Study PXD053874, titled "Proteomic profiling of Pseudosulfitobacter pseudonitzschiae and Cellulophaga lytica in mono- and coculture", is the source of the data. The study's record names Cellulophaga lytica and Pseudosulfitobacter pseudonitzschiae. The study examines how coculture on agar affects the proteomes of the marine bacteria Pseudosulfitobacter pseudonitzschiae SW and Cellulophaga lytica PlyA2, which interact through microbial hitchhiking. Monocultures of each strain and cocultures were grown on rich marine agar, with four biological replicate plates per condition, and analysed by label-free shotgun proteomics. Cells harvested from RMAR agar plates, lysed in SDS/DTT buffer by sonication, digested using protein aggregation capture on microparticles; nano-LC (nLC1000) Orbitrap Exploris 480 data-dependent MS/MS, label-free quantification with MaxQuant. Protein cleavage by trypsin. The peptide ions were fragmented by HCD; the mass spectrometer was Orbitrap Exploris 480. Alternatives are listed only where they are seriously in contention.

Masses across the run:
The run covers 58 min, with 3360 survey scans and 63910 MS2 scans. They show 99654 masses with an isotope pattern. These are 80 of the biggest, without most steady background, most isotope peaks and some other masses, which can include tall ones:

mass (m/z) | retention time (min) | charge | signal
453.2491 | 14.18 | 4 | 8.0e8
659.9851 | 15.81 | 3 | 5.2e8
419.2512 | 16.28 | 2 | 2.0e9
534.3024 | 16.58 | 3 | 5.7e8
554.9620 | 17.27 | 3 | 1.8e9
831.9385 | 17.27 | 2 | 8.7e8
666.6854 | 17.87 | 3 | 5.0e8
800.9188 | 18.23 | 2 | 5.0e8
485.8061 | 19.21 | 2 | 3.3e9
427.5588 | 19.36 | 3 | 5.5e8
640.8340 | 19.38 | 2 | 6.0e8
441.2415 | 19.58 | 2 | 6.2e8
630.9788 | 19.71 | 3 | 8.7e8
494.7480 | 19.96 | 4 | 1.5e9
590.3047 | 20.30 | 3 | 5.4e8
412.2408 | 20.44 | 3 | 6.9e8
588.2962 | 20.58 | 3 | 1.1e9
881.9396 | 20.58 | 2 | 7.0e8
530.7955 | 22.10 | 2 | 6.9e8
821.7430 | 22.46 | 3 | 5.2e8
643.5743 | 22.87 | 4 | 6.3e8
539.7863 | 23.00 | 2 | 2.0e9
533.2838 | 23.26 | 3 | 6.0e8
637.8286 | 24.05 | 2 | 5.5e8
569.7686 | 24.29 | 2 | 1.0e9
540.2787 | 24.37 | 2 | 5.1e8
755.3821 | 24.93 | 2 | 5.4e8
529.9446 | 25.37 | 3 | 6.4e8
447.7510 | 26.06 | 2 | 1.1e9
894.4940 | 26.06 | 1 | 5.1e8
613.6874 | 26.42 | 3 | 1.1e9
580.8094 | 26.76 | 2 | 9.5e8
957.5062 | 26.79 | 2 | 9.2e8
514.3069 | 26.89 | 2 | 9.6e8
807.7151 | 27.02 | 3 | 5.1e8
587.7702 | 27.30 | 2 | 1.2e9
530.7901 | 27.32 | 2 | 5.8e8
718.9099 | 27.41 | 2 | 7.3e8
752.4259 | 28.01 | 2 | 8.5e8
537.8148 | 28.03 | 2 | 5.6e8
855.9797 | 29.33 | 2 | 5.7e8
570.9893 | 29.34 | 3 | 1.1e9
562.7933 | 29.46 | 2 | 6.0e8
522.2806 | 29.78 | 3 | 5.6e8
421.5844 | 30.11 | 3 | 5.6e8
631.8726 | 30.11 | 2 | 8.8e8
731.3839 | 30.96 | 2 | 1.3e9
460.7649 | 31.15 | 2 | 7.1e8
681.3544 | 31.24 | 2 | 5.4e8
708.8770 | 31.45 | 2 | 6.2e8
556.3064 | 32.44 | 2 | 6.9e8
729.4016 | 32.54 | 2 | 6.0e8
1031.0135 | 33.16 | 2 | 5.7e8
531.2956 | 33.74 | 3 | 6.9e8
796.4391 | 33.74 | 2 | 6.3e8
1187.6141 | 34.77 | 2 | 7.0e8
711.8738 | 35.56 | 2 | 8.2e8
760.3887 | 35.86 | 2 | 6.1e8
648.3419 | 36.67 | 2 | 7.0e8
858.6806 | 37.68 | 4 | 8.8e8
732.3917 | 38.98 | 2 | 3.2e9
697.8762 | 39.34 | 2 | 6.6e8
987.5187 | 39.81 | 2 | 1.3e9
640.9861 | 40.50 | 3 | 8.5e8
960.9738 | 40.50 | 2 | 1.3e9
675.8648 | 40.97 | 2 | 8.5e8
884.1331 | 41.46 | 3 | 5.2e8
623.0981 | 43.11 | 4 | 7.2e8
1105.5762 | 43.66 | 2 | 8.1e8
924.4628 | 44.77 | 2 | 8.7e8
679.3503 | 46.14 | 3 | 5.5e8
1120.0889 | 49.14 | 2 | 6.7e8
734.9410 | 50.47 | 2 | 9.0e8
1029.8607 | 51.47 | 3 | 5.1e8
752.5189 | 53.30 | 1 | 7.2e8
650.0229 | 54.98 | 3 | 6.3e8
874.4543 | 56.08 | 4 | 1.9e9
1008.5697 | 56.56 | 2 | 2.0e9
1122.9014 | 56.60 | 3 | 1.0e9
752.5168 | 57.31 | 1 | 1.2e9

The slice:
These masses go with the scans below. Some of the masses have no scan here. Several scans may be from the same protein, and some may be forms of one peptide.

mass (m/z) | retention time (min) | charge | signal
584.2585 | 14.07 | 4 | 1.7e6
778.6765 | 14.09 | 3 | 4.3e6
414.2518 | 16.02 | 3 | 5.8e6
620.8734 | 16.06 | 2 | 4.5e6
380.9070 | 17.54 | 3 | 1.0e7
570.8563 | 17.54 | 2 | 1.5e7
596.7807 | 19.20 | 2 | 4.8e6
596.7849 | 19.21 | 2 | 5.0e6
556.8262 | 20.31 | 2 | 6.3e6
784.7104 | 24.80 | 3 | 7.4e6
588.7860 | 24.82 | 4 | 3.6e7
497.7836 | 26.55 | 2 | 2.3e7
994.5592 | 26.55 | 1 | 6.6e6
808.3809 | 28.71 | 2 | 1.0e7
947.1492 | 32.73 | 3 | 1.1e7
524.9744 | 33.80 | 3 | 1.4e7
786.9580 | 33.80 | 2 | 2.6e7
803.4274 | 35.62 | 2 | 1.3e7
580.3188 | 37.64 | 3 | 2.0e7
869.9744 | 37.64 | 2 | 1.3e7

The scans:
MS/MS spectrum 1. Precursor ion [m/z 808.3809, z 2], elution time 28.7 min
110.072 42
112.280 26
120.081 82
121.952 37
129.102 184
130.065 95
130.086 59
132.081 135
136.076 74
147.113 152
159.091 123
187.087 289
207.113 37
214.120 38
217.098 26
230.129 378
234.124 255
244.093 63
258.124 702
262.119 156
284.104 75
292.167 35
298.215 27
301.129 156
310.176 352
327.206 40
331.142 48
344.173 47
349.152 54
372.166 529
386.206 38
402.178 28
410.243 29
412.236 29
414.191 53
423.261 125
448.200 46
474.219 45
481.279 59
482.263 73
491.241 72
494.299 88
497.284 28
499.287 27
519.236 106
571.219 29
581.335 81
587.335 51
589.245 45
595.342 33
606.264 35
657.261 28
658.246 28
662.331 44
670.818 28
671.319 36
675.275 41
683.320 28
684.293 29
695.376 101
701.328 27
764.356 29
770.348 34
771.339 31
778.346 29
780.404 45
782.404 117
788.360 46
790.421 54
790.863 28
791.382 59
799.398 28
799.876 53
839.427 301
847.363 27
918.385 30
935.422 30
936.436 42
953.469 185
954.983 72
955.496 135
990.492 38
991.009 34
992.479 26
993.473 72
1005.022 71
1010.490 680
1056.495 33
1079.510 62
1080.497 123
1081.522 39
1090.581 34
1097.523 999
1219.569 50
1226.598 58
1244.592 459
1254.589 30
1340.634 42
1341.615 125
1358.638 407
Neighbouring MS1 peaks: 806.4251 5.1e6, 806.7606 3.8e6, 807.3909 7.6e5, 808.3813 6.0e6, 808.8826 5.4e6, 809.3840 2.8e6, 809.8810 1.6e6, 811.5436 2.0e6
Peaks accounted for: 147.113 y1; 310.176 y2; 423.261 y3; 494.299 y4; 581.335 y5; 695.376 y6; 782.404 y7; 839.427 y8; 953.469 y9; 1010.490 y10; 1097.523 y11; 1244.592 y12; 1358.638 y13; 258.124 b2; 372.166 b3; 519.236 b4; 606.264 b5; 129.102 y1-H2O; 130.086 y1-NH3; 292.167 y2-H2O; 936.436 y9-NH3; 992.479 y10-H2O; 993.473 y10-NH3; 1079.510 y11-H2O; 1080.497 y11-NH3; 1340.634 y13-H2O; 1341.615 y13-NH3; 670.818 y13-H2O++; 589.245 b5-NH3; 230.129 a2; 344.173 a3; 491.241 a4; 234.124 internal-NF-CO; 262.119 internal-NF; 301.129 internal-WN; 331.142 internal-NFS-H2O; 349.152 internal-NFS; 386.206 internal-NSAI; 448.200 internal-WNF; 120.081 F immonium; 136.076 Y immonium; 159.091 W immonium; 671.319 y13-H2O++ M+1
Plausible peptides:
* AWNFSGNGSNSAIYK (99%)
Protein: Glycosyl hydrolase BNR repeat-containing protein (Celly_1400, F0RHW3)

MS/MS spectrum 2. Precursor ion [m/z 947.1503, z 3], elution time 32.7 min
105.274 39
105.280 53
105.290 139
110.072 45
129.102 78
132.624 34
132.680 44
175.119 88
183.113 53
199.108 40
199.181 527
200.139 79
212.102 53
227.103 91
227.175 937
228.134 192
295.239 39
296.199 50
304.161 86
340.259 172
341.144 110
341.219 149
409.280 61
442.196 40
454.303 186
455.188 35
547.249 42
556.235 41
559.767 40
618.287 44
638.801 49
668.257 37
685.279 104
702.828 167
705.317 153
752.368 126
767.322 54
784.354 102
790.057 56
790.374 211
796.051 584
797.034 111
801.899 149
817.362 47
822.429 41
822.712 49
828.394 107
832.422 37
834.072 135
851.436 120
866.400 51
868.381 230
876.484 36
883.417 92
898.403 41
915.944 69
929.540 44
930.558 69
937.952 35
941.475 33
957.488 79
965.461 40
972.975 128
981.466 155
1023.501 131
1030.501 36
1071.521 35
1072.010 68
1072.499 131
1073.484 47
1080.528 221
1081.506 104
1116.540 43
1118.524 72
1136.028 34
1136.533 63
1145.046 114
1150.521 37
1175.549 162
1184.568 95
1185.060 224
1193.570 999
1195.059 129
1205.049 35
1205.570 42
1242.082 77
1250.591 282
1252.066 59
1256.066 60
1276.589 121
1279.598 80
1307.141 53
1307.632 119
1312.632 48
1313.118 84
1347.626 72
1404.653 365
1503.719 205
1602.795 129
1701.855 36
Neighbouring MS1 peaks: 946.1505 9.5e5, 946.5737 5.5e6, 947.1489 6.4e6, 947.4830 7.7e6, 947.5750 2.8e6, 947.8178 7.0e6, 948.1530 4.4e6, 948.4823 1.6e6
Peaks accounted for: 175.119 y1; 304.161 y2; 547.249 y4; 618.287 y5; 705.317 y6; 868.381 y7; 981.466 y8; 1118.524 y9; 559.767 y9++; 1175.549 y10; 1276.589 y11; 638.801 y11++; 1347.626 y12; 1404.653 y13; 702.828 y13++; 1503.719 y14; 752.368 y14++; 1602.795 y15; 801.899 y15++; 1701.855 y16; 851.436 y16++; 915.944 y17++; 972.975 y18++; 1023.501 y19++; 1080.528 y20++; 1145.046 y21++; 1193.570 y22++; 1250.591 y23++; 1307.141 y24++; 227.175 b2; 340.259 b3; 454.303 b4; 1071.521 y20-H2O++; 1072.010 y20-NH3++; 1136.028 y21-H2O++; 1136.533 y21-NH3++; 1184.568 y22-H2O++; 1185.060 y22-NH3++; 1242.082 y23-NH3++; 199.181 a2; 941.475 p-NH3+++; 199.108 internal-PE-CO; 200.139 internal-IN-CO; 212.102 internal-NP; 227.103 internal-PE; 228.134 internal-IN; 341.144 internal-NPE; 341.219 internal-LIN; 442.196 internal-PENT; 455.188 internal-NPEN; 556.235 internal-PENTN; 685.279 internal-PENTNE; 110.072 H immonium; 1307.632 y24++ M+1
Plausible peptides:
* ILINPENTNEVVVGATGHLYSANEER (99%)
Protein: Glycosyl hydrolase BNR repeat-containing protein (Celly_1400, F0RHW3)

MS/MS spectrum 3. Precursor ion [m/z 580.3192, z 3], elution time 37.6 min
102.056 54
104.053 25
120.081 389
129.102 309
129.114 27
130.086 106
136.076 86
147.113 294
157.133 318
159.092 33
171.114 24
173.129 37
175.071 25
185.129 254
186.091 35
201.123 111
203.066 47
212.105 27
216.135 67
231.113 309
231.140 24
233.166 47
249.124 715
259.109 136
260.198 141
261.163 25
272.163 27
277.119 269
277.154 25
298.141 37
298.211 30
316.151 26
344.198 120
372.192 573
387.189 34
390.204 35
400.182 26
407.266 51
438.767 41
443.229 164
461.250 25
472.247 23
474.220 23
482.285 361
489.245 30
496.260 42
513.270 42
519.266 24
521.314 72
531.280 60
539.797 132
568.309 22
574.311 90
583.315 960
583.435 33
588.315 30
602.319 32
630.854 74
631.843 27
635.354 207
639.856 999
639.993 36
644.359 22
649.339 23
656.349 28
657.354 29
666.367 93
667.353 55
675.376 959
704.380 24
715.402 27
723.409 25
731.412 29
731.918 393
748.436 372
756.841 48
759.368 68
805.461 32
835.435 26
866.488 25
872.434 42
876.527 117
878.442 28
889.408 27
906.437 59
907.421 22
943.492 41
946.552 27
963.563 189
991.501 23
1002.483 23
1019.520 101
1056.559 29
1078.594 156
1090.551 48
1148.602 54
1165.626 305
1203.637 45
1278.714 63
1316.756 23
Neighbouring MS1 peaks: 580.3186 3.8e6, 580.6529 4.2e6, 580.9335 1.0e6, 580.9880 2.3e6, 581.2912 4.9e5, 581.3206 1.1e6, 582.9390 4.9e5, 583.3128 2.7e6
Peaks accounted for: 147.113 y1; 260.198 y2; 407.266 y3; 521.314 y4; 635.354 y5; 748.436 y6; 876.527 y7; 438.767 y7++; 963.563 y8; 482.285 y8++; 1078.594 y9; 539.797 y9++; 1165.626 y10; 583.315 y10++; 1278.714 y11; 639.856 y11++; 675.376 y12++; 731.918 y13++; 805.461 y14++; 277.119 b2; 390.204 b3; 991.501 b9; 496.260 b9++; 129.102 y1-H2O; 130.086 y1-NH3; 731.412 y6-NH3; 531.280 y9-NH3++; 1148.602 y10-NH3; 630.854 y11-H2O++; 666.367 y12-H2O++; 723.409 y13-NH3++; 259.109 b2-H2O; 372.192 b3-H2O; 443.229 b4-H2O; 102.056 a1; 249.124 a2; 574.311 p-H2O+++; 157.133 internal-LA-CO; 173.129 internal-LS-CO; 175.071 internal-SD-CO; 185.129 internal-LA; 201.123 internal-LS; 203.066 internal-SD; 216.135 internal-SK; 272.163 internal-ALS; 298.141 internal-LSD-H2O; 298.211 internal-LAL; 316.151 internal-LSD; 387.189 internal-ALSD; 489.245 internal-LNNF; 120.081 F immonium
Plausible peptides:
* EFLALSDSKLNNFLK (99%)
Protein: Glycosyl hydrolase BNR repeat-containing protein (Celly_1400, F0RHW3)

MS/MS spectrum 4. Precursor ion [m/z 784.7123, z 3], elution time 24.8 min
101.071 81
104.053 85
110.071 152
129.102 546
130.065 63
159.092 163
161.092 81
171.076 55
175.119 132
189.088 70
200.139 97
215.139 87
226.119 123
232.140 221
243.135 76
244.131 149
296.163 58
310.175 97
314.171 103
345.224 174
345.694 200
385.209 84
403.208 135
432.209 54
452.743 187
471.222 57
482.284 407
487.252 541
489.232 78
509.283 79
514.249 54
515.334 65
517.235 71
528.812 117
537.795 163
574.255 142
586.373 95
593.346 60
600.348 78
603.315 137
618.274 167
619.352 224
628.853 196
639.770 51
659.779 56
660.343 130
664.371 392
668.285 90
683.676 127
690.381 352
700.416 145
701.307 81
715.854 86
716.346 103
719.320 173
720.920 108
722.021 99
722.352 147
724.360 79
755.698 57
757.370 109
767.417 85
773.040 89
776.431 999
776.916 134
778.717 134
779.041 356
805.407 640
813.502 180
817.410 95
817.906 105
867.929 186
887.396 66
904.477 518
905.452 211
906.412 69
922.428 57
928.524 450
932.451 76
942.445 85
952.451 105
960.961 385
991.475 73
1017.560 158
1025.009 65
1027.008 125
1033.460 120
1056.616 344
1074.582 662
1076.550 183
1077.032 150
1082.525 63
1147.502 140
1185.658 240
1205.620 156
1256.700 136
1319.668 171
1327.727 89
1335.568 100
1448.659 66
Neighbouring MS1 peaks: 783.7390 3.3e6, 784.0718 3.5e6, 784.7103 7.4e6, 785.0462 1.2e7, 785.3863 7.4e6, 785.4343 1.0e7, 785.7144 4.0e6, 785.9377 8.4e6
Peaks accounted for: 175.119 y1; 232.140 y2; 345.224 y3; 482.284 y4; 310.175 y5++; 690.381 y6; 345.694 y6++; 805.407 y7; 403.208 y7++; 904.477 y8; 452.743 y8++; 1017.560 y9; 509.283 y9++; 1074.582 y10; 537.795 y10++; 1205.620 y11; 603.315 y11++; 1319.668 y12; 660.343 y12++; 724.360 y13++; 817.410 y14++; 867.929 y15++; 932.451 y16++; 960.961 y17++; 1025.009 y18++; 683.676 y18+++; 1082.525 y19++; 722.021 y19+++; 755.698 y20+++; 189.088 b2; 432.209 b4; 489.232 b5; 618.274 b6; 719.320 b7; 1033.460 b9; 517.235 b9++; 1147.502 b10; 574.255 b10++; 639.770 b11++; 1335.568 b12; 668.285 b12++; 1448.659 b13; 715.854 y13-NH3++; 952.451 y17-NH3++; 171.076 b2-H2O; 471.222 b5-H2O; 701.307 b7-H2O; 887.396 b8-H2O; 659.779 b12-NH3++; 161.092 a2; 779.041 p-NH3+++; 244.131 internal-DK; 385.209 internal-GLVD; 101.071 Q immonium; 104.053 M immonium; 110.071 H immonium; 159.092 W immonium; 722.352 y19+++ M+1; 817.906 y14++ M+1
Plausible peptides:
* STDKGETWQNMGLVDAHHIGR (99%)
Protein: Glycosyl hydrolase BNR repeat-containing protein (Celly_1400, F0RHW3)

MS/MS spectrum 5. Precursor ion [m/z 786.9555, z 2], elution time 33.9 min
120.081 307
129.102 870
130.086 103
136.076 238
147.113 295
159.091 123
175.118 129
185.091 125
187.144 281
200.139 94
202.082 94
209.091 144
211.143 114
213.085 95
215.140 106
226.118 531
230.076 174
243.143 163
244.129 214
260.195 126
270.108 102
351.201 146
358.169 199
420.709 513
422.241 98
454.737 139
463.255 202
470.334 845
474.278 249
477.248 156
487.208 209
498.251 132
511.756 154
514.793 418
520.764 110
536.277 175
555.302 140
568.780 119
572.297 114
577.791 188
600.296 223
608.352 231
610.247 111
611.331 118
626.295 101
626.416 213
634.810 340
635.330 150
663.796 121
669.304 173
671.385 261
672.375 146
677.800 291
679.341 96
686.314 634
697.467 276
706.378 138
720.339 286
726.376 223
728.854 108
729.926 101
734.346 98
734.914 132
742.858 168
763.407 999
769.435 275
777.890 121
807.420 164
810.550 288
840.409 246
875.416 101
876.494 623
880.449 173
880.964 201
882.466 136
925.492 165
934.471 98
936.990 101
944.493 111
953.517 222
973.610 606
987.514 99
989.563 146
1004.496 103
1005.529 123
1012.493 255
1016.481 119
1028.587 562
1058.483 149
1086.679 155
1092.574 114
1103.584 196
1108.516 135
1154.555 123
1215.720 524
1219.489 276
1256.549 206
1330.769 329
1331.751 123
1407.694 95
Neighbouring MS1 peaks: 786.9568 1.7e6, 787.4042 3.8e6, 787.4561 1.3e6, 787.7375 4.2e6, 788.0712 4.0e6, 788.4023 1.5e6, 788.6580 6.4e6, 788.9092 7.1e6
Peaks accounted for: 147.113 y1; 260.195 y2; 470.334 y4; 626.416 y6; 697.467 y7; 810.550 y8; 973.610 y9; 1086.679 y10; 1215.720 y11; 1330.769 y12; 729.926 y13++; 243.143 b2; 358.169 b3; 487.208 b4; 600.296 b5; 1004.496 b9; 1103.584 b10; 129.102 y1-H2O; 130.086 y1-NH3; 226.118 b2-NH3; 572.297 a5; 136.076 Y immonium
Plausible peptides:
* NKDEIYLAGVPLIK (99%)
Protein: Glycosyl hydrolase BNR repeat-containing protein (Celly_1400, F0RHW3)

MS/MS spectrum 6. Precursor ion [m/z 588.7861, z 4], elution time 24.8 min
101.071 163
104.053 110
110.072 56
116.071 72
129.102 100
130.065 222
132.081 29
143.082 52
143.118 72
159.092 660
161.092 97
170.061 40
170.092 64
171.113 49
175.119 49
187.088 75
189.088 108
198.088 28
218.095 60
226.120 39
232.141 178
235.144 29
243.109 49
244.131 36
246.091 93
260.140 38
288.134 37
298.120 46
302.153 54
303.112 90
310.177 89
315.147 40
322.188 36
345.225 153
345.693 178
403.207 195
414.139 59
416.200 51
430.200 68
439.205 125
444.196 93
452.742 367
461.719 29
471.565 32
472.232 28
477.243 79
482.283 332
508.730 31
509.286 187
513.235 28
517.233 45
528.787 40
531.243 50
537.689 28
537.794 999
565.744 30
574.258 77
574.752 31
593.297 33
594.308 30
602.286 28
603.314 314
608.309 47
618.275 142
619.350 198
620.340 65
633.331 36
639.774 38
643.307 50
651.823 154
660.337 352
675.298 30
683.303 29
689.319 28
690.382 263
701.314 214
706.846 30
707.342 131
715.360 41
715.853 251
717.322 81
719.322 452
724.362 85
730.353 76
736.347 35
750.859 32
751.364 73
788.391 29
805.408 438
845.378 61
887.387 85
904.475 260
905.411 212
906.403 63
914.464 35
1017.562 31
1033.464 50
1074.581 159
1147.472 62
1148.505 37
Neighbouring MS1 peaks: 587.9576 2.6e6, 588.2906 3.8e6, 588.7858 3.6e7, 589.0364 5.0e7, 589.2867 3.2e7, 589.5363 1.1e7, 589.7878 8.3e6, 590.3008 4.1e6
Same neutral mass as scan 4, in a different charge state and at about the same time. The peaks in common include scan 4's y8++, y9, y9++, y10, y10++, y11++, y12++ and y13++.
Peaks accounted for: 175.119 y1; 232.141 y2; 345.225 y3; 482.283 y4; 619.350 y5; 310.177 y5++; 690.382 y6; 345.693 y6++; 805.408 y7; 403.207 y7++; 904.475 y8; 452.742 y8++; 1017.562 y9; 509.286 y9++; 1074.581 y10; 537.794 y10++; 603.314 y11++; 660.337 y12++; 724.362 y13++; 189.088 b2; 618.275 b6; 719.322 b7; 905.411 b8; 1033.464 b9; 517.233 b9++; 574.258 b10++; 639.774 b11++; 528.787 y10-H2O++; 594.308 y11-H2O++; 651.823 y12-NH3++; 715.360 y13-H2O++; 715.853 y13-NH3++; 701.314 b7-H2O; 887.387 b8-H2O; 444.196 b8-H2O++; 565.744 b10-NH3++; 161.092 a2; 143.118 internal-GL-CO; 171.113 internal-GL; 218.095 internal-NM-CO; 243.109 internal-QN; 244.131 internal-DK; 246.091 internal-NM; 260.140 internal-TW-CO; 288.134 internal-TW; 302.153 internal-MGL; 303.112 internal-NMG; 315.147 internal-WQ; 416.200 internal-NMGL; 101.071 Q immonium; 104.053 M immonium; 110.072 H immonium; 159.092 W immonium
Plausible peptides:
* STDKGETWQNMGLVDAHHIGR (99%)
Protein: Glycosyl hydrolase BNR repeat-containing protein (Celly_1400, F0RHW3)

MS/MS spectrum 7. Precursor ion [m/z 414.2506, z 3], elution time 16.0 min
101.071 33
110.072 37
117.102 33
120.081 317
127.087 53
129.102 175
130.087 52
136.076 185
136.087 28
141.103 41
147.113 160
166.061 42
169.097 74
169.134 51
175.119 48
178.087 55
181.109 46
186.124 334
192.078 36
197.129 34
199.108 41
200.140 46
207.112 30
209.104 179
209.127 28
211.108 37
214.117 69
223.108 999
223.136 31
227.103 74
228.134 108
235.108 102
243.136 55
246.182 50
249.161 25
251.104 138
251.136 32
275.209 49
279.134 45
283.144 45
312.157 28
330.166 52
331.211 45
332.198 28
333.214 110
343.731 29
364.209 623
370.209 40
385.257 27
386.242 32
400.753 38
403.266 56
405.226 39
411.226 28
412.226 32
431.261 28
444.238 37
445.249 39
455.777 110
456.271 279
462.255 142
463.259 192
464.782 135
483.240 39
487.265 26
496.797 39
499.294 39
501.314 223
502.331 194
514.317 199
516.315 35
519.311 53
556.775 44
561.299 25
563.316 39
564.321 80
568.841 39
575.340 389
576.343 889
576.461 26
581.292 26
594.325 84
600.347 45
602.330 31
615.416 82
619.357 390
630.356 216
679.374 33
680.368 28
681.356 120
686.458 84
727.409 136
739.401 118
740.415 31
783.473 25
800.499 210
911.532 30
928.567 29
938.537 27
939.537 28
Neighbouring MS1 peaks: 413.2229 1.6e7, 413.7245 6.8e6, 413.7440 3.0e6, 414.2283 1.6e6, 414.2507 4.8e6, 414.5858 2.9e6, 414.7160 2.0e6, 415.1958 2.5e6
Peaks accounted for: 147.113 y1; 275.209 y2; 403.266 y3; 502.331 y4; 615.416 y5; 686.458 y6; 343.731 y6++; 800.499 y7; 400.753 y7++; 928.567 y8; 464.782 y8++; 514.317 y9++; 214.117 b2; 739.401 b7; 129.102 y1-H2O; 130.087 y1-NH3; 385.257 y3-H2O; 386.242 y3-NH3; 783.473 y7-NH3; 911.532 y8-NH3; 456.271 y8-NH3++; 186.124 a2; 101.071 Q immonium
Plausible peptides:
* NVVQNALVQKK (99%)
Protein: Glycosyl hydrolase BNR repeat-containing protein (Celly_1400, F0RHW3)

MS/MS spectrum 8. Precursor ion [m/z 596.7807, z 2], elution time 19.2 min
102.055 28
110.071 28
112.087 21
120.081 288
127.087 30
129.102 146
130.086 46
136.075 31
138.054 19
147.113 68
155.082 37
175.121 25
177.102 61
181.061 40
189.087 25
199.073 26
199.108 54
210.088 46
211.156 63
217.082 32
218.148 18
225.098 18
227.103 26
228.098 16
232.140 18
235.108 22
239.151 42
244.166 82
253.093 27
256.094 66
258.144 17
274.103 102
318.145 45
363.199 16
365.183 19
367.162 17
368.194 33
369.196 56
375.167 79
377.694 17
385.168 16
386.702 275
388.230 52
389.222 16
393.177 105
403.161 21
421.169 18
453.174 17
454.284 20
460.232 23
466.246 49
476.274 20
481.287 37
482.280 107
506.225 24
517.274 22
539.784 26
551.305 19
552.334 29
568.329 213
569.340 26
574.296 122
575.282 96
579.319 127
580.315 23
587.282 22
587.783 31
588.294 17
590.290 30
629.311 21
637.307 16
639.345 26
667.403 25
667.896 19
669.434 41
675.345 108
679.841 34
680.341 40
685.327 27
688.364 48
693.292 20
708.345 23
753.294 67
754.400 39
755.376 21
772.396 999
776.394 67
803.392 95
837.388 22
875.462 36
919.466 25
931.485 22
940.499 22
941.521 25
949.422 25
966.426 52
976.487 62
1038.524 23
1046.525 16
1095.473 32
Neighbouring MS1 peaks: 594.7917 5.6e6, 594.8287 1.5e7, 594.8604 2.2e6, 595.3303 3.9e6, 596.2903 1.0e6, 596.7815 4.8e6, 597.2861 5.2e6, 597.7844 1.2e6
Peaks accounted for: 175.121 y1; 232.140 y2; 388.230 y4; 517.274 y5; 574.296 y6; 675.345 y7; 772.396 y8; 386.702 y8++; 919.466 y9; 460.232 y9++; 976.487 y10; 217.082 b2; 274.103 b3; 421.169 b4; 755.376 y8-NH3; 377.694 y8-H2O++; 199.073 b2-H2O; 256.094 b3-H2O; 403.161 b4-H2O; 102.055 a1; 189.087 a2; 393.177 a4; 587.783 p-H2O++; 199.108 internal-PT; 112.087 R-NH3 immonium; 120.081 F immonium
Plausible peptides:
* ESGFPTGEGVGR (90%)
Protein: Glycosyl hydrolase BNR repeat-containing protein (Celly_1400, F0RHW3)
Probably co-isolated: GPYVHYSLEK [z=2] - 147.113 y1; 155.082 b2; 318.145 b3; 476.274 y4; 776.394 y6; 875.462 y7; 1038.524 y8

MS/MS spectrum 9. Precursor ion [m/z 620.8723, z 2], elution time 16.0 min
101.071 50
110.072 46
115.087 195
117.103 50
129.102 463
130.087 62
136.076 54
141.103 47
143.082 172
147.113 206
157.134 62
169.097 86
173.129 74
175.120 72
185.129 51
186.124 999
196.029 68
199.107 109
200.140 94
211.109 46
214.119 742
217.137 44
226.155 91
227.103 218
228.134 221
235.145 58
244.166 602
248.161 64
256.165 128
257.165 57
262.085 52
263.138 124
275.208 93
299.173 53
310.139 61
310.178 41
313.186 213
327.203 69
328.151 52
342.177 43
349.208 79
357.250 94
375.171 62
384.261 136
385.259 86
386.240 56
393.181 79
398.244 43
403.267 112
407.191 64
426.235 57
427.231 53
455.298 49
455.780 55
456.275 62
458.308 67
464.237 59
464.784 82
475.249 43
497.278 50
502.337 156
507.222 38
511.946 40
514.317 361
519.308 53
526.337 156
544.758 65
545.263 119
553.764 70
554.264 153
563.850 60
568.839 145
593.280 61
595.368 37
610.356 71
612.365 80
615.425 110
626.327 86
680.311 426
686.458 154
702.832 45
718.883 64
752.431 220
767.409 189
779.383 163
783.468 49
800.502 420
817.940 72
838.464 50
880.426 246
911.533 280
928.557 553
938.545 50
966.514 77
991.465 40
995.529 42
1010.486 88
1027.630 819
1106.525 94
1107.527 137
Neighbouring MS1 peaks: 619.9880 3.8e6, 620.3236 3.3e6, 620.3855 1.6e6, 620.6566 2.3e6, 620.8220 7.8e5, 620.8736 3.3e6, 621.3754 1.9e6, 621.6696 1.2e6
Same neutral mass as scan 7, at another charge and at about the same time. Recurring here: scan 7's y3, y4, y5, y6, y7, y8, y8++ and y9++.
Peaks accounted for: 147.113 y1; 275.208 y2; 403.267 y3; 502.337 y4; 615.425 y5; 686.458 y6; 800.502 y7; 928.557 y8; 464.784 y8++; 1027.630 y9; 514.317 y9++; 563.850 y10++; 214.119 b2; 313.186 b3; 626.327 b6; 129.102 y1-H2O; 130.087 y1-NH3; 385.259 y3-H2O; 386.240 y3-NH3; 783.468 y7-NH3; 911.533 y8-NH3; 456.275 y8-NH3++; 186.124 a2; 612.365 p-NH3++; 157.134 internal-AL-CO; 185.129 internal-AL; 200.140 internal-VQ-CO; 228.134 internal-VQ; 299.173 internal-NAL; 342.177 internal-VQN; 427.231 internal-QNAL; 101.071 Q immonium
Plausible peptides:
* NVVQNALVQKK (99%)
Protein: Glycosyl hydrolase BNR repeat-containing protein (Celly_1400, F0RHW3)
Probably co-isolated: AALAKAPEPETVSEDTTK [z=3] - 143.082 b2; 248.161 y2; 256.165 b3; 327.203 b4; 349.208 y3; 455.298 b5; 464.237 y4; 526.337 b6; 593.280 y5; 680.311 y6; 752.431 b8; 779.383 y7; 880.426 y8; 1106.525 y10

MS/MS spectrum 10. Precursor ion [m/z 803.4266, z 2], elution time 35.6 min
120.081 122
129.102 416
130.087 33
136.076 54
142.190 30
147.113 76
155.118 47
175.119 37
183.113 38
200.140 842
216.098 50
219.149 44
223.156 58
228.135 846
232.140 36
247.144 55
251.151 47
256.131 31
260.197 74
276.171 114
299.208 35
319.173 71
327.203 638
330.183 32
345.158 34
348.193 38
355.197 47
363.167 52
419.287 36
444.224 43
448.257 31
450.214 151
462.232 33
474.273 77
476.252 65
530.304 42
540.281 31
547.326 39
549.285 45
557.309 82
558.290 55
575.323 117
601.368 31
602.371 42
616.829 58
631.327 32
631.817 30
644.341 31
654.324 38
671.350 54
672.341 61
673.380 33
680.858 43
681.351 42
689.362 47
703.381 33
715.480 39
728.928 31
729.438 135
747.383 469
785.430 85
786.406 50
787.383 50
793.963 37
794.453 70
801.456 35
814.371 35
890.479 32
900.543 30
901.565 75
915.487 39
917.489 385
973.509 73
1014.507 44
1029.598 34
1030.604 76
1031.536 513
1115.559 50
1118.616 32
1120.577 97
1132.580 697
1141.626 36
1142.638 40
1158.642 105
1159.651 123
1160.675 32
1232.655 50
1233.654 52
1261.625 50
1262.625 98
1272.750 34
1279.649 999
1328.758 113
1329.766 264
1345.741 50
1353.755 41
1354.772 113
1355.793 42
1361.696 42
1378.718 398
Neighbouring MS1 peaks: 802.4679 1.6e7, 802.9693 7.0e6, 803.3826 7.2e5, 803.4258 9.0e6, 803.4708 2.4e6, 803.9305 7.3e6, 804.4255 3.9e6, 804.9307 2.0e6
Peaks accounted for: 175.119 y1; 232.140 y2; 319.173 y3; 450.214 y4; 549.285 y5; 747.383 y7; 917.489 y9; 1031.536 y10; 1132.580 y11; 1279.649 y12; 1378.718 y13; 228.135 b2; 327.203 b3; 474.273 b4; 575.323 b5; 689.362 b6; 787.383 y8-NH3; 1014.507 y10-NH3; 1115.559 y11-NH3; 1262.625 y12-NH3; 631.327 y12-H2O++; 631.817 y12-NH3++; 1361.696 y13-NH3; 680.858 y13-H2O++; 681.351 y13-NH3++; 557.309 b5-H2O; 558.290 b5-NH3; 671.350 b6-H2O; 672.341 b6-NH3; 200.140 a2; 299.208 a3; 547.326 a5; 216.098 internal-TN; 219.149 internal-VF-CO; 247.144 internal-VF; 256.131 internal-GPT; 330.183 internal-VFT-H2O; 345.158 internal-FTN-H2O; 348.193 internal-VFT; 355.197 internal-GPTV; 363.167 internal-FTN; 462.232 internal-VFTN; 476.252 internal-FTNI; 120.081 F immonium
Plausible peptides:
* NIVFTNIGPTVMSGR (99%)
Protein: Glycosyl hydrolase BNR repeat-containing protein (Celly_1400, F0RHW3)
Probably co-isolated: SVSVIFGDGAGAAVLSR [z=2] - 801.456 y9; 973.509 y11; 1120.577 y12; 1233.654 y13

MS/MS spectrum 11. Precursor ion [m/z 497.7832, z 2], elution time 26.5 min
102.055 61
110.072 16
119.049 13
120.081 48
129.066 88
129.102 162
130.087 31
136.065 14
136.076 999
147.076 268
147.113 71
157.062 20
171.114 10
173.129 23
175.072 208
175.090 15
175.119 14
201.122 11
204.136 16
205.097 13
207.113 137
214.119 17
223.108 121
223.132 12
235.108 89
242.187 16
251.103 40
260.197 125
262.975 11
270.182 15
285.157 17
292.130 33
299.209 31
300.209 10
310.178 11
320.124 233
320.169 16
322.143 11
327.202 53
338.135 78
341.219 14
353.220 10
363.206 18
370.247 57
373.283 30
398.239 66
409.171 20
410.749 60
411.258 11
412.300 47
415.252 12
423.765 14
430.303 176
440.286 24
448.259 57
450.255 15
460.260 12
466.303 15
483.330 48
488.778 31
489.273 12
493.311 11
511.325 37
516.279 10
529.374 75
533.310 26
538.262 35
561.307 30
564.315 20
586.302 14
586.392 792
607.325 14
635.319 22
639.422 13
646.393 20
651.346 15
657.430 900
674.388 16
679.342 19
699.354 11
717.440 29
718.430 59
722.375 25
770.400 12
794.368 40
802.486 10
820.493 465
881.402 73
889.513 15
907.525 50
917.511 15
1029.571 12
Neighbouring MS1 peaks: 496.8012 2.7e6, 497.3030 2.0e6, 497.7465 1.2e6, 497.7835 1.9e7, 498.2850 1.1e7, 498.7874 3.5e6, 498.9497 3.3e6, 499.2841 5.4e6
Peaks accounted for: 147.113 y1; 260.197 y2; 373.283 y3; 430.303 y4; 529.374 y5; 586.392 y6; 657.430 y7; 820.493 y8; 410.749 y8++; 907.525 y9; 175.072 b2; 338.135 b3; 409.171 b4; 129.102 y1-H2O; 130.087 y1-NH3; 242.187 y2-H2O; 889.513 y9-H2O; 157.062 b2-H2O; 320.124 b3-H2O; 147.076 a2; 488.778 p-H2O++; 489.273 p-NH3++; 129.066 internal-AG; 171.114 internal-GL; 207.113 internal-YA-CO; 214.119 internal-GVG; 223.108 internal-SY-CO; 235.108 internal-YA; 251.103 internal-SY; 270.182 internal-VGL; 285.157 internal-AGVG; 292.130 internal-YAG; 327.202 internal-GVGL; 136.076 Y immonium
Plausible peptides:
* SSYAGVGLLK (99%)
Protein: Glycosyl hydrolase BNR repeat-containing protein (Celly_1400, F0RHW3)
Probably co-isolated: LSDDLEFR [z=2] - 175.119 y1; 201.122 b2; 564.315 y4; 679.342 y5; 794.368 y6; 881.402 y7

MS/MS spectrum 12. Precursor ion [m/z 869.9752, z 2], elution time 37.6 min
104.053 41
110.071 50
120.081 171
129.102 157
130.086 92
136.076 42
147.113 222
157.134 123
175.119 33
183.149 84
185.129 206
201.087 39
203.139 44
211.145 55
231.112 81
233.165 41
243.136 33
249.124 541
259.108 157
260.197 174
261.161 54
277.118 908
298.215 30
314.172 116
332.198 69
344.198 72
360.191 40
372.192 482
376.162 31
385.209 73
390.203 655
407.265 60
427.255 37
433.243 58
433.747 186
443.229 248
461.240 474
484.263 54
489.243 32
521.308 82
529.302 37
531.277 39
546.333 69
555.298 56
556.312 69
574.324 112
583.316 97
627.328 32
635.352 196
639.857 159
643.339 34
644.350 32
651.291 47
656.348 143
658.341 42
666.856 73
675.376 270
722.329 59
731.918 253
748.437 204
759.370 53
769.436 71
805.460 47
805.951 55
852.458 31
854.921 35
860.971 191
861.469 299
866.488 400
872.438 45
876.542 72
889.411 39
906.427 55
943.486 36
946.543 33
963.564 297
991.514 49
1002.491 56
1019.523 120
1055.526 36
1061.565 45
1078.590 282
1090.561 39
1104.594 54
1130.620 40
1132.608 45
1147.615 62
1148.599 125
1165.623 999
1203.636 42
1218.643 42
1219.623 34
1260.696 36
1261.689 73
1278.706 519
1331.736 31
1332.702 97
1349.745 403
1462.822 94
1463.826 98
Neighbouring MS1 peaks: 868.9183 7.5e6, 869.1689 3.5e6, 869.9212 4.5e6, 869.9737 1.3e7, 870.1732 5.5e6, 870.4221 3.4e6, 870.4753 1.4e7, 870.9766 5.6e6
Same neutral mass as scan 3, in a different charge state and at about the same time. Shared peaks include scan 3's y9, y10, y10++, y11, y11++, y12++, y13++ and y14++.
Peaks accounted for: 147.113 y1; 260.197 y2; 407.265 y3; 521.308 y4; 635.352 y5; 748.437 y6; 963.564 y8; 1078.590 y9; 1165.623 y10; 583.316 y10++; 1278.706 y11; 639.857 y11++; 1349.745 y12; 675.376 y12++; 1462.822 y13; 731.918 y13++; 805.460 y14++; 277.118 b2; 390.203 b3; 461.240 b4; 574.324 b5; 991.514 b9; 1104.594 b10; 1218.643 b11; 129.102 y1-H2O; 130.086 y1-NH3; 946.543 y8-NH3; 1061.565 y9-NH3; 1147.615 y10-H2O; 1148.599 y10-NH3; 1260.696 y11-H2O; 1261.689 y11-NH3; 1331.736 y12-H2O; 259.108 b2-H2O; 372.192 b3-H2O; 443.229 b4-H2O; 556.312 b5-H2O; 249.124 a2; 433.243 a4; 546.333 a5; 860.971 p-H2O++; 157.134 internal-LA-CO; 185.129 internal-LA; 233.165 internal-FL-CO; 261.161 internal-FL; 298.215 internal-LAL; 332.198 internal-FLA; 376.162 internal-NNF; 489.243 internal-LNNF; 120.081 F immonium; 861.469 p-H2O++ M+1; 1463.826 y13 M+1
Plausible peptides:
* EFLALSDSKLNNFLK (99%)
Protein: Glycosyl hydrolase BNR repeat-containing protein (Celly_1400, F0RHW3)

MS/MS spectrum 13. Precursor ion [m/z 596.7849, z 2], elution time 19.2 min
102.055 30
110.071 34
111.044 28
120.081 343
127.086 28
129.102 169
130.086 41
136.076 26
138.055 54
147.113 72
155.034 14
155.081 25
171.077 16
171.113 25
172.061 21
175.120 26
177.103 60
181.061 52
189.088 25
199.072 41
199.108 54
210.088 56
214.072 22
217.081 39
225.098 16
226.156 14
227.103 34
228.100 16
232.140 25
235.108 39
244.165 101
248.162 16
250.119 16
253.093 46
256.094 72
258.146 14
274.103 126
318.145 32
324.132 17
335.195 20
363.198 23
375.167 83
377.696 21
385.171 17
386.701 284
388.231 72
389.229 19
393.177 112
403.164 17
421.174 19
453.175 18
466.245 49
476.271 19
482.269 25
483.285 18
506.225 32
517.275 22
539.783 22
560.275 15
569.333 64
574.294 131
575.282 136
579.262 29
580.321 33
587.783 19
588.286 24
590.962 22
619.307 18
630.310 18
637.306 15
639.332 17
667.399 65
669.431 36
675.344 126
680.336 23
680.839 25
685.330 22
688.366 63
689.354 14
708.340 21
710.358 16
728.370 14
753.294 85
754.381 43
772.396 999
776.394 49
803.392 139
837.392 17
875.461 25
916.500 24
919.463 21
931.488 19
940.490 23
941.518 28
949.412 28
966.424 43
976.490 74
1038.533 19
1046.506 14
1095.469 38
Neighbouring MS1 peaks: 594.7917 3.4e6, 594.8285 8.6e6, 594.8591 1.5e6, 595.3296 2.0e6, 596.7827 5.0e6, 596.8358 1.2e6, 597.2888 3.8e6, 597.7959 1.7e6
Same precursor as scan 8 and at about the same time. The peaks in common include that scan's y4, y5, y6, y7, y8, y8++, y9 and y10.
Peaks accounted for: 175.120 y1; 232.140 y2; 388.231 y4; 517.275 y5; 574.294 y6; 675.344 y7; 772.396 y8; 386.701 y8++; 919.463 y9; 976.490 y10; 217.081 b2; 274.103 b3; 421.174 b4; 754.381 y8-H2O; 377.696 y8-H2O++; 199.072 b2-H2O; 256.094 b3-H2O; 403.164 b4-H2O; 102.055 a1; 189.088 a2; 393.177 a4; 587.783 p-H2O++; 171.113 internal-PT-CO; 199.108 internal-PT; 385.171 internal-PTGE; 120.081 F immonium; 588.286 p-H2O++ M+1
Plausible peptides:
* ESGFPTGEGVGR (99%)
Protein: Glycosyl hydrolase BNR repeat-containing protein (Celly_1400, F0RHW3)
Probably co-isolated: DHAEWNPVPK [z=2] - 147.113 y1; 244.165 y2; 253.093 b2; 324.132 b3; 453.175 b4; 753.294 b6; 940.490 y8; 949.412 b8

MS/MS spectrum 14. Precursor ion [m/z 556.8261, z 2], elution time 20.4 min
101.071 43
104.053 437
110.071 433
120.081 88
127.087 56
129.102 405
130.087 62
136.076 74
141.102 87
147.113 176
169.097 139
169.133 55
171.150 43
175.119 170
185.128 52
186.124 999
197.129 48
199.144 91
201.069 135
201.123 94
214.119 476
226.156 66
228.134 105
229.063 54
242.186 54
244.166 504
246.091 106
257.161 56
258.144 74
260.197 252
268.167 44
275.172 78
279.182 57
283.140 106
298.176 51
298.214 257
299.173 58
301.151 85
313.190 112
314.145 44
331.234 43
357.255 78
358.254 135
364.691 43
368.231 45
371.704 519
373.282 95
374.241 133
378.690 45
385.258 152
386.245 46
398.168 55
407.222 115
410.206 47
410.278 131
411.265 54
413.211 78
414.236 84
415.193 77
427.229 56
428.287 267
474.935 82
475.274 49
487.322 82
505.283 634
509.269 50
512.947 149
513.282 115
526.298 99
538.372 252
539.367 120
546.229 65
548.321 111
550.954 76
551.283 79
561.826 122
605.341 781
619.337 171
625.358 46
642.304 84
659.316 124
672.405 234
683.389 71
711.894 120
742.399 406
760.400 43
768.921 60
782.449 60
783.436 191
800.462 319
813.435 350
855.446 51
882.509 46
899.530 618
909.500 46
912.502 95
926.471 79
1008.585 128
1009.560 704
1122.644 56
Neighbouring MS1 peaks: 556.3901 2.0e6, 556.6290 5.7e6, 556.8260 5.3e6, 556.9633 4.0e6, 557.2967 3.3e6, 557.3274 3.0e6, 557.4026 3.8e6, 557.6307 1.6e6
Compared with scan 7, the neutral mass is about 128.09 Da lighter. Recurring here: that scan's b2 and y1. Moved by the same mass: scan 7's y3 to 275.172 (y2 here), y4 to 374.241 (y3 here), y5 to 487.322 (y4 here), y7 to 672.405 (y6 here), y8 to 800.462 (y7 here).
Peaks accounted for: 147.113 y1; 275.172 y2; 374.241 y3; 487.322 y4; 672.405 y6; 800.462 y7; 899.530 y8; 214.119 b2; 313.190 b3; 129.102 y1-H2O; 130.087 y1-NH3; 257.161 y2-H2O; 258.144 y2-NH3; 783.436 y7-NH3; 882.509 y8-NH3; 186.124 a2; 299.173 internal-NAL; 314.145 internal-QNA; 427.229 internal-QNAL; 101.071 Q immonium
Plausible peptides:
* NVVQNALVQK (99%)
Protein: Glycosyl hydrolase BNR repeat-containing protein (Celly_1400, F0RHW3)

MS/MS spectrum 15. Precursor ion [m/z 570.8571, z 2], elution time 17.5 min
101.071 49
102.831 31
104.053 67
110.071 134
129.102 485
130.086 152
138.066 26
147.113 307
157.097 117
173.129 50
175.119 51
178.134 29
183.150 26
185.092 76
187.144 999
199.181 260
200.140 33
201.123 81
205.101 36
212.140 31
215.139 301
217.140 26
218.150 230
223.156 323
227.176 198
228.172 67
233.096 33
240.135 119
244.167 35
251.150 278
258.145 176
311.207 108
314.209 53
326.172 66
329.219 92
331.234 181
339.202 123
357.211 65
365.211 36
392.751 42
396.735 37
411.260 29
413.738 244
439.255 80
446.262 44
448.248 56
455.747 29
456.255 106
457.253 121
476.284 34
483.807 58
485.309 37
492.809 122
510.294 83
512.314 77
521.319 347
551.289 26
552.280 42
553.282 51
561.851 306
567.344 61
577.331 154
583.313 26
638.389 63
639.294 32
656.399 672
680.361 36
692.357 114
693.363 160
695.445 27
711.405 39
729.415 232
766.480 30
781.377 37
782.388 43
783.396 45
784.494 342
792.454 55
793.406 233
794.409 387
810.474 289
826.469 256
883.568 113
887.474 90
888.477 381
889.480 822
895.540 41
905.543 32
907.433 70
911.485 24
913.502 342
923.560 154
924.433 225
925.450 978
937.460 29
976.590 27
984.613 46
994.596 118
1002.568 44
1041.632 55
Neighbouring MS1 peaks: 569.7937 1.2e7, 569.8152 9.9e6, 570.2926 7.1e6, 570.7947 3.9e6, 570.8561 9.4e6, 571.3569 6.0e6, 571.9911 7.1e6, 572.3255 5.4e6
Peaks accounted for: 147.113 y1; 218.150 y2; 331.234 y3; 446.262 y4; 656.399 y6; 784.494 y7; 392.751 y7++; 883.568 y8; 984.613 y9; 492.809 y9++; 1041.632 y10; 521.319 y10++; 157.097 b2; 258.145 b3; 357.211 b4; 485.309 b5; 695.445 b7; 810.474 b8; 923.560 b9; 994.596 b10; 130.086 y1-NH3; 200.140 y2-H2O; 201.123 y2-NH3; 314.209 y3-NH3; 638.389 y6-H2O; 766.480 y7-H2O; 483.807 y9-H2O++; 512.314 y10-H2O++; 240.135 b3-H2O; 339.202 b4-H2O; 396.735 b8-H2O++; 905.543 b9-H2O; 976.590 b10-H2O; 129.102 a2; 329.219 a4; 561.851 p-H2O++; 326.172 internal-PID; 439.255 internal-PIDI; 510.294 internal-PIDIA
Plausible peptides:
* VGTVKPIDIAK (99%)
Protein: Glycosyl hydrolase BNR repeat-containing protein (Celly_1400, F0RHW3)
Probably co-isolated: TIMTDTTVTR [z=2] - 175.119 y1; 215.139 b2; 476.284 y4; 577.331 y5; 692.357 y6; 793.406 y7

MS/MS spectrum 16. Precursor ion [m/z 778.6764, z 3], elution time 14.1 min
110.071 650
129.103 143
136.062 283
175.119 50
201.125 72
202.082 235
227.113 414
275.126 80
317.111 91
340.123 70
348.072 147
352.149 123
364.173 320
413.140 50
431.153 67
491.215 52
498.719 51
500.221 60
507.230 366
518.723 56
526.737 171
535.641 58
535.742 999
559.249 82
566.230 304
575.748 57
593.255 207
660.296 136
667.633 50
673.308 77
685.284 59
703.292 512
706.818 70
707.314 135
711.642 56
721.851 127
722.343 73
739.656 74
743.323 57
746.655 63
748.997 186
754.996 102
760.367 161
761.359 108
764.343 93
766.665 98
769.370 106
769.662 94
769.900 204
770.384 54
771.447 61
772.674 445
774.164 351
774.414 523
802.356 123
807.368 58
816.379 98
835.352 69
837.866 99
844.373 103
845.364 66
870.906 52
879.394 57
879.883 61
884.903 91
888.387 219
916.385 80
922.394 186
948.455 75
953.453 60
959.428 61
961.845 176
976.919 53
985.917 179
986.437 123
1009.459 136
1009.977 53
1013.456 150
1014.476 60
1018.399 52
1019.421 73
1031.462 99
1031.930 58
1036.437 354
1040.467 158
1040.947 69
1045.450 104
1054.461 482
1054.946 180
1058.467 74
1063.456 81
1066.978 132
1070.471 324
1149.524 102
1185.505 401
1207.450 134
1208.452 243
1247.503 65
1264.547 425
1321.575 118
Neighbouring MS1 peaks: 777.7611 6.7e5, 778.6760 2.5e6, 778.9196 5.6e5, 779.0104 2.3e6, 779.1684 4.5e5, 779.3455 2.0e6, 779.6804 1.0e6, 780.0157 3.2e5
Peaks accounted for: 227.113 y2; 364.173 y3; 566.230 y5; 703.292 y6; 352.149 y6++; 802.356 y7; 916.385 y8; 1013.456 y9; 507.230 y9++; 1070.471 y10; 535.742 y10++; 1185.505 y11; 593.255 y11++; 706.818 y13++; 764.343 y14++; 837.866 y15++; 888.387 y16++; 1009.459 y19++; 673.308 y19+++; 1066.978 y20++; 202.082 b2; 317.111 b3; 431.153 b5; 559.249 b6; 660.296 b7; 807.368 b8; 922.394 b9; 1036.437 b10; 518.723 b10++; 1149.524 b11; 1264.547 b12; 1321.575 b13; 816.379 b16++; 884.903 b17++; 985.917 b19++; 1054.461 b20++; 685.284 y6-H2O; 498.719 y9-NH3++; 526.737 y10-H2O++; 879.394 y16-H2O++; 879.883 y16-NH3++; 1058.467 y20-NH3++; 413.140 b5-H2O; 1019.421 b10-NH3; 1247.503 b12-NH3; 976.919 b19-H2O++; 1045.450 b20-H2O++; 772.674 p-H2O+++; 275.126 internal-HH; 340.123 internal-HSD; 110.071 H immonium
Plausible peptides:
* SNDGGKTFDNIDGPNVHSDHHA (99%)
Protein: Glycosyl hydrolase BNR repeat-containing protein (Celly_1400, F0RHW3)

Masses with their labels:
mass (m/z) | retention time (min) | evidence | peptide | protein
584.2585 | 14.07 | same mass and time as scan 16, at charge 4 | SNDGGKTFDNIDGPNVHSDHHA | Glycosyl hydrolase BNR repeat-containing protein (F0RHW3)
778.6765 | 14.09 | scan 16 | SNDGGKTFDNIDGPNVHSDHHA | Glycosyl hydrolase BNR repeat-containing protein (F0RHW3)
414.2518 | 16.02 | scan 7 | NVVQNALVQKK | Glycosyl hydrolase BNR repeat-containing protein (F0RHW3)
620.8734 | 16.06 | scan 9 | NVVQNALVQKK | Glycosyl hydrolase BNR repeat-containing protein (F0RHW3)
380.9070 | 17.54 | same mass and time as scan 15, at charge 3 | VGTVKPIDIAK | Glycosyl hydrolase BNR repeat-containing protein (F0RHW3)
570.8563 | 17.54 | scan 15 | VGTVKPIDIAK | Glycosyl hydrolase BNR repeat-containing protein (F0RHW3)
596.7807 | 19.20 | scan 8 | ESGFPTGEGVGR | Glycosyl hydrolase BNR repeat-containing protein (F0RHW3)
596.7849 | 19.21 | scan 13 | ESGFPTGEGVGR | Glycosyl hydrolase BNR repeat-containing protein (F0RHW3)
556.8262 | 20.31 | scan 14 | NVVQNALVQK | Glycosyl hydrolase BNR repeat-containing protein (F0RHW3)
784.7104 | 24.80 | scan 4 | STDKGETWQNMGLVDAHHIGR | Glycosyl hydrolase BNR repeat-containing protein (F0RHW3)
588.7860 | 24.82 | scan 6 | STDKGETWQNMGLVDAHHIGR | Glycosyl hydrolase BNR repeat-containing protein (F0RHW3)
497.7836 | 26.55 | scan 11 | SSYAGVGLLK | Glycosyl hydrolase BNR repeat-containing protein (F0RHW3)
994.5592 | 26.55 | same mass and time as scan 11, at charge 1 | SSYAGVGLLK | Glycosyl hydrolase BNR repeat-containing protein (F0RHW3)
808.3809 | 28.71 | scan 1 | AWNFSGNGSNSAIYK | Glycosyl hydrolase BNR repeat-containing protein (F0RHW3)
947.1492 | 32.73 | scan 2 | ILINPENTNEVVVGATGHLYSANEER | Glycosyl hydrolase BNR repeat-containing protein (F0RHW3)
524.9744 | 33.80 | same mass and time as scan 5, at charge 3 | NKDEIYLAGVPLIK | Glycosyl hydrolase BNR repeat-containing protein (F0RHW3)
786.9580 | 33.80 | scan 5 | NKDEIYLAGVPLIK | Glycosyl hydrolase BNR repeat-containing protein (F0RHW3)
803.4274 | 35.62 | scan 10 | NIVFTNIGPTVMSGR | Glycosyl hydrolase BNR repeat-containing protein (F0RHW3)
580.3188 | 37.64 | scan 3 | EFLALSDSKLNNFLK | Glycosyl hydrolase BNR repeat-containing protein (F0RHW3)
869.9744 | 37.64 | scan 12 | EFLALSDSKLNNFLK | Glycosyl hydrolase BNR repeat-containing protein (F0RHW3)

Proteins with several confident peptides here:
- Scans 1, 2, 3, 4, 5, 6, 7, 8, 9, 10, 11, 12, 13, 14, 15 and 16: 12 peptides of Glycosyl hydrolase BNR repeat-containing protein (Celly_1400, F0RHW3). These scans cover residues 20-30, 40-54, 123-179, 227-241, 256-267, 313-327, 346-356 and 413-448 of its 944 residues.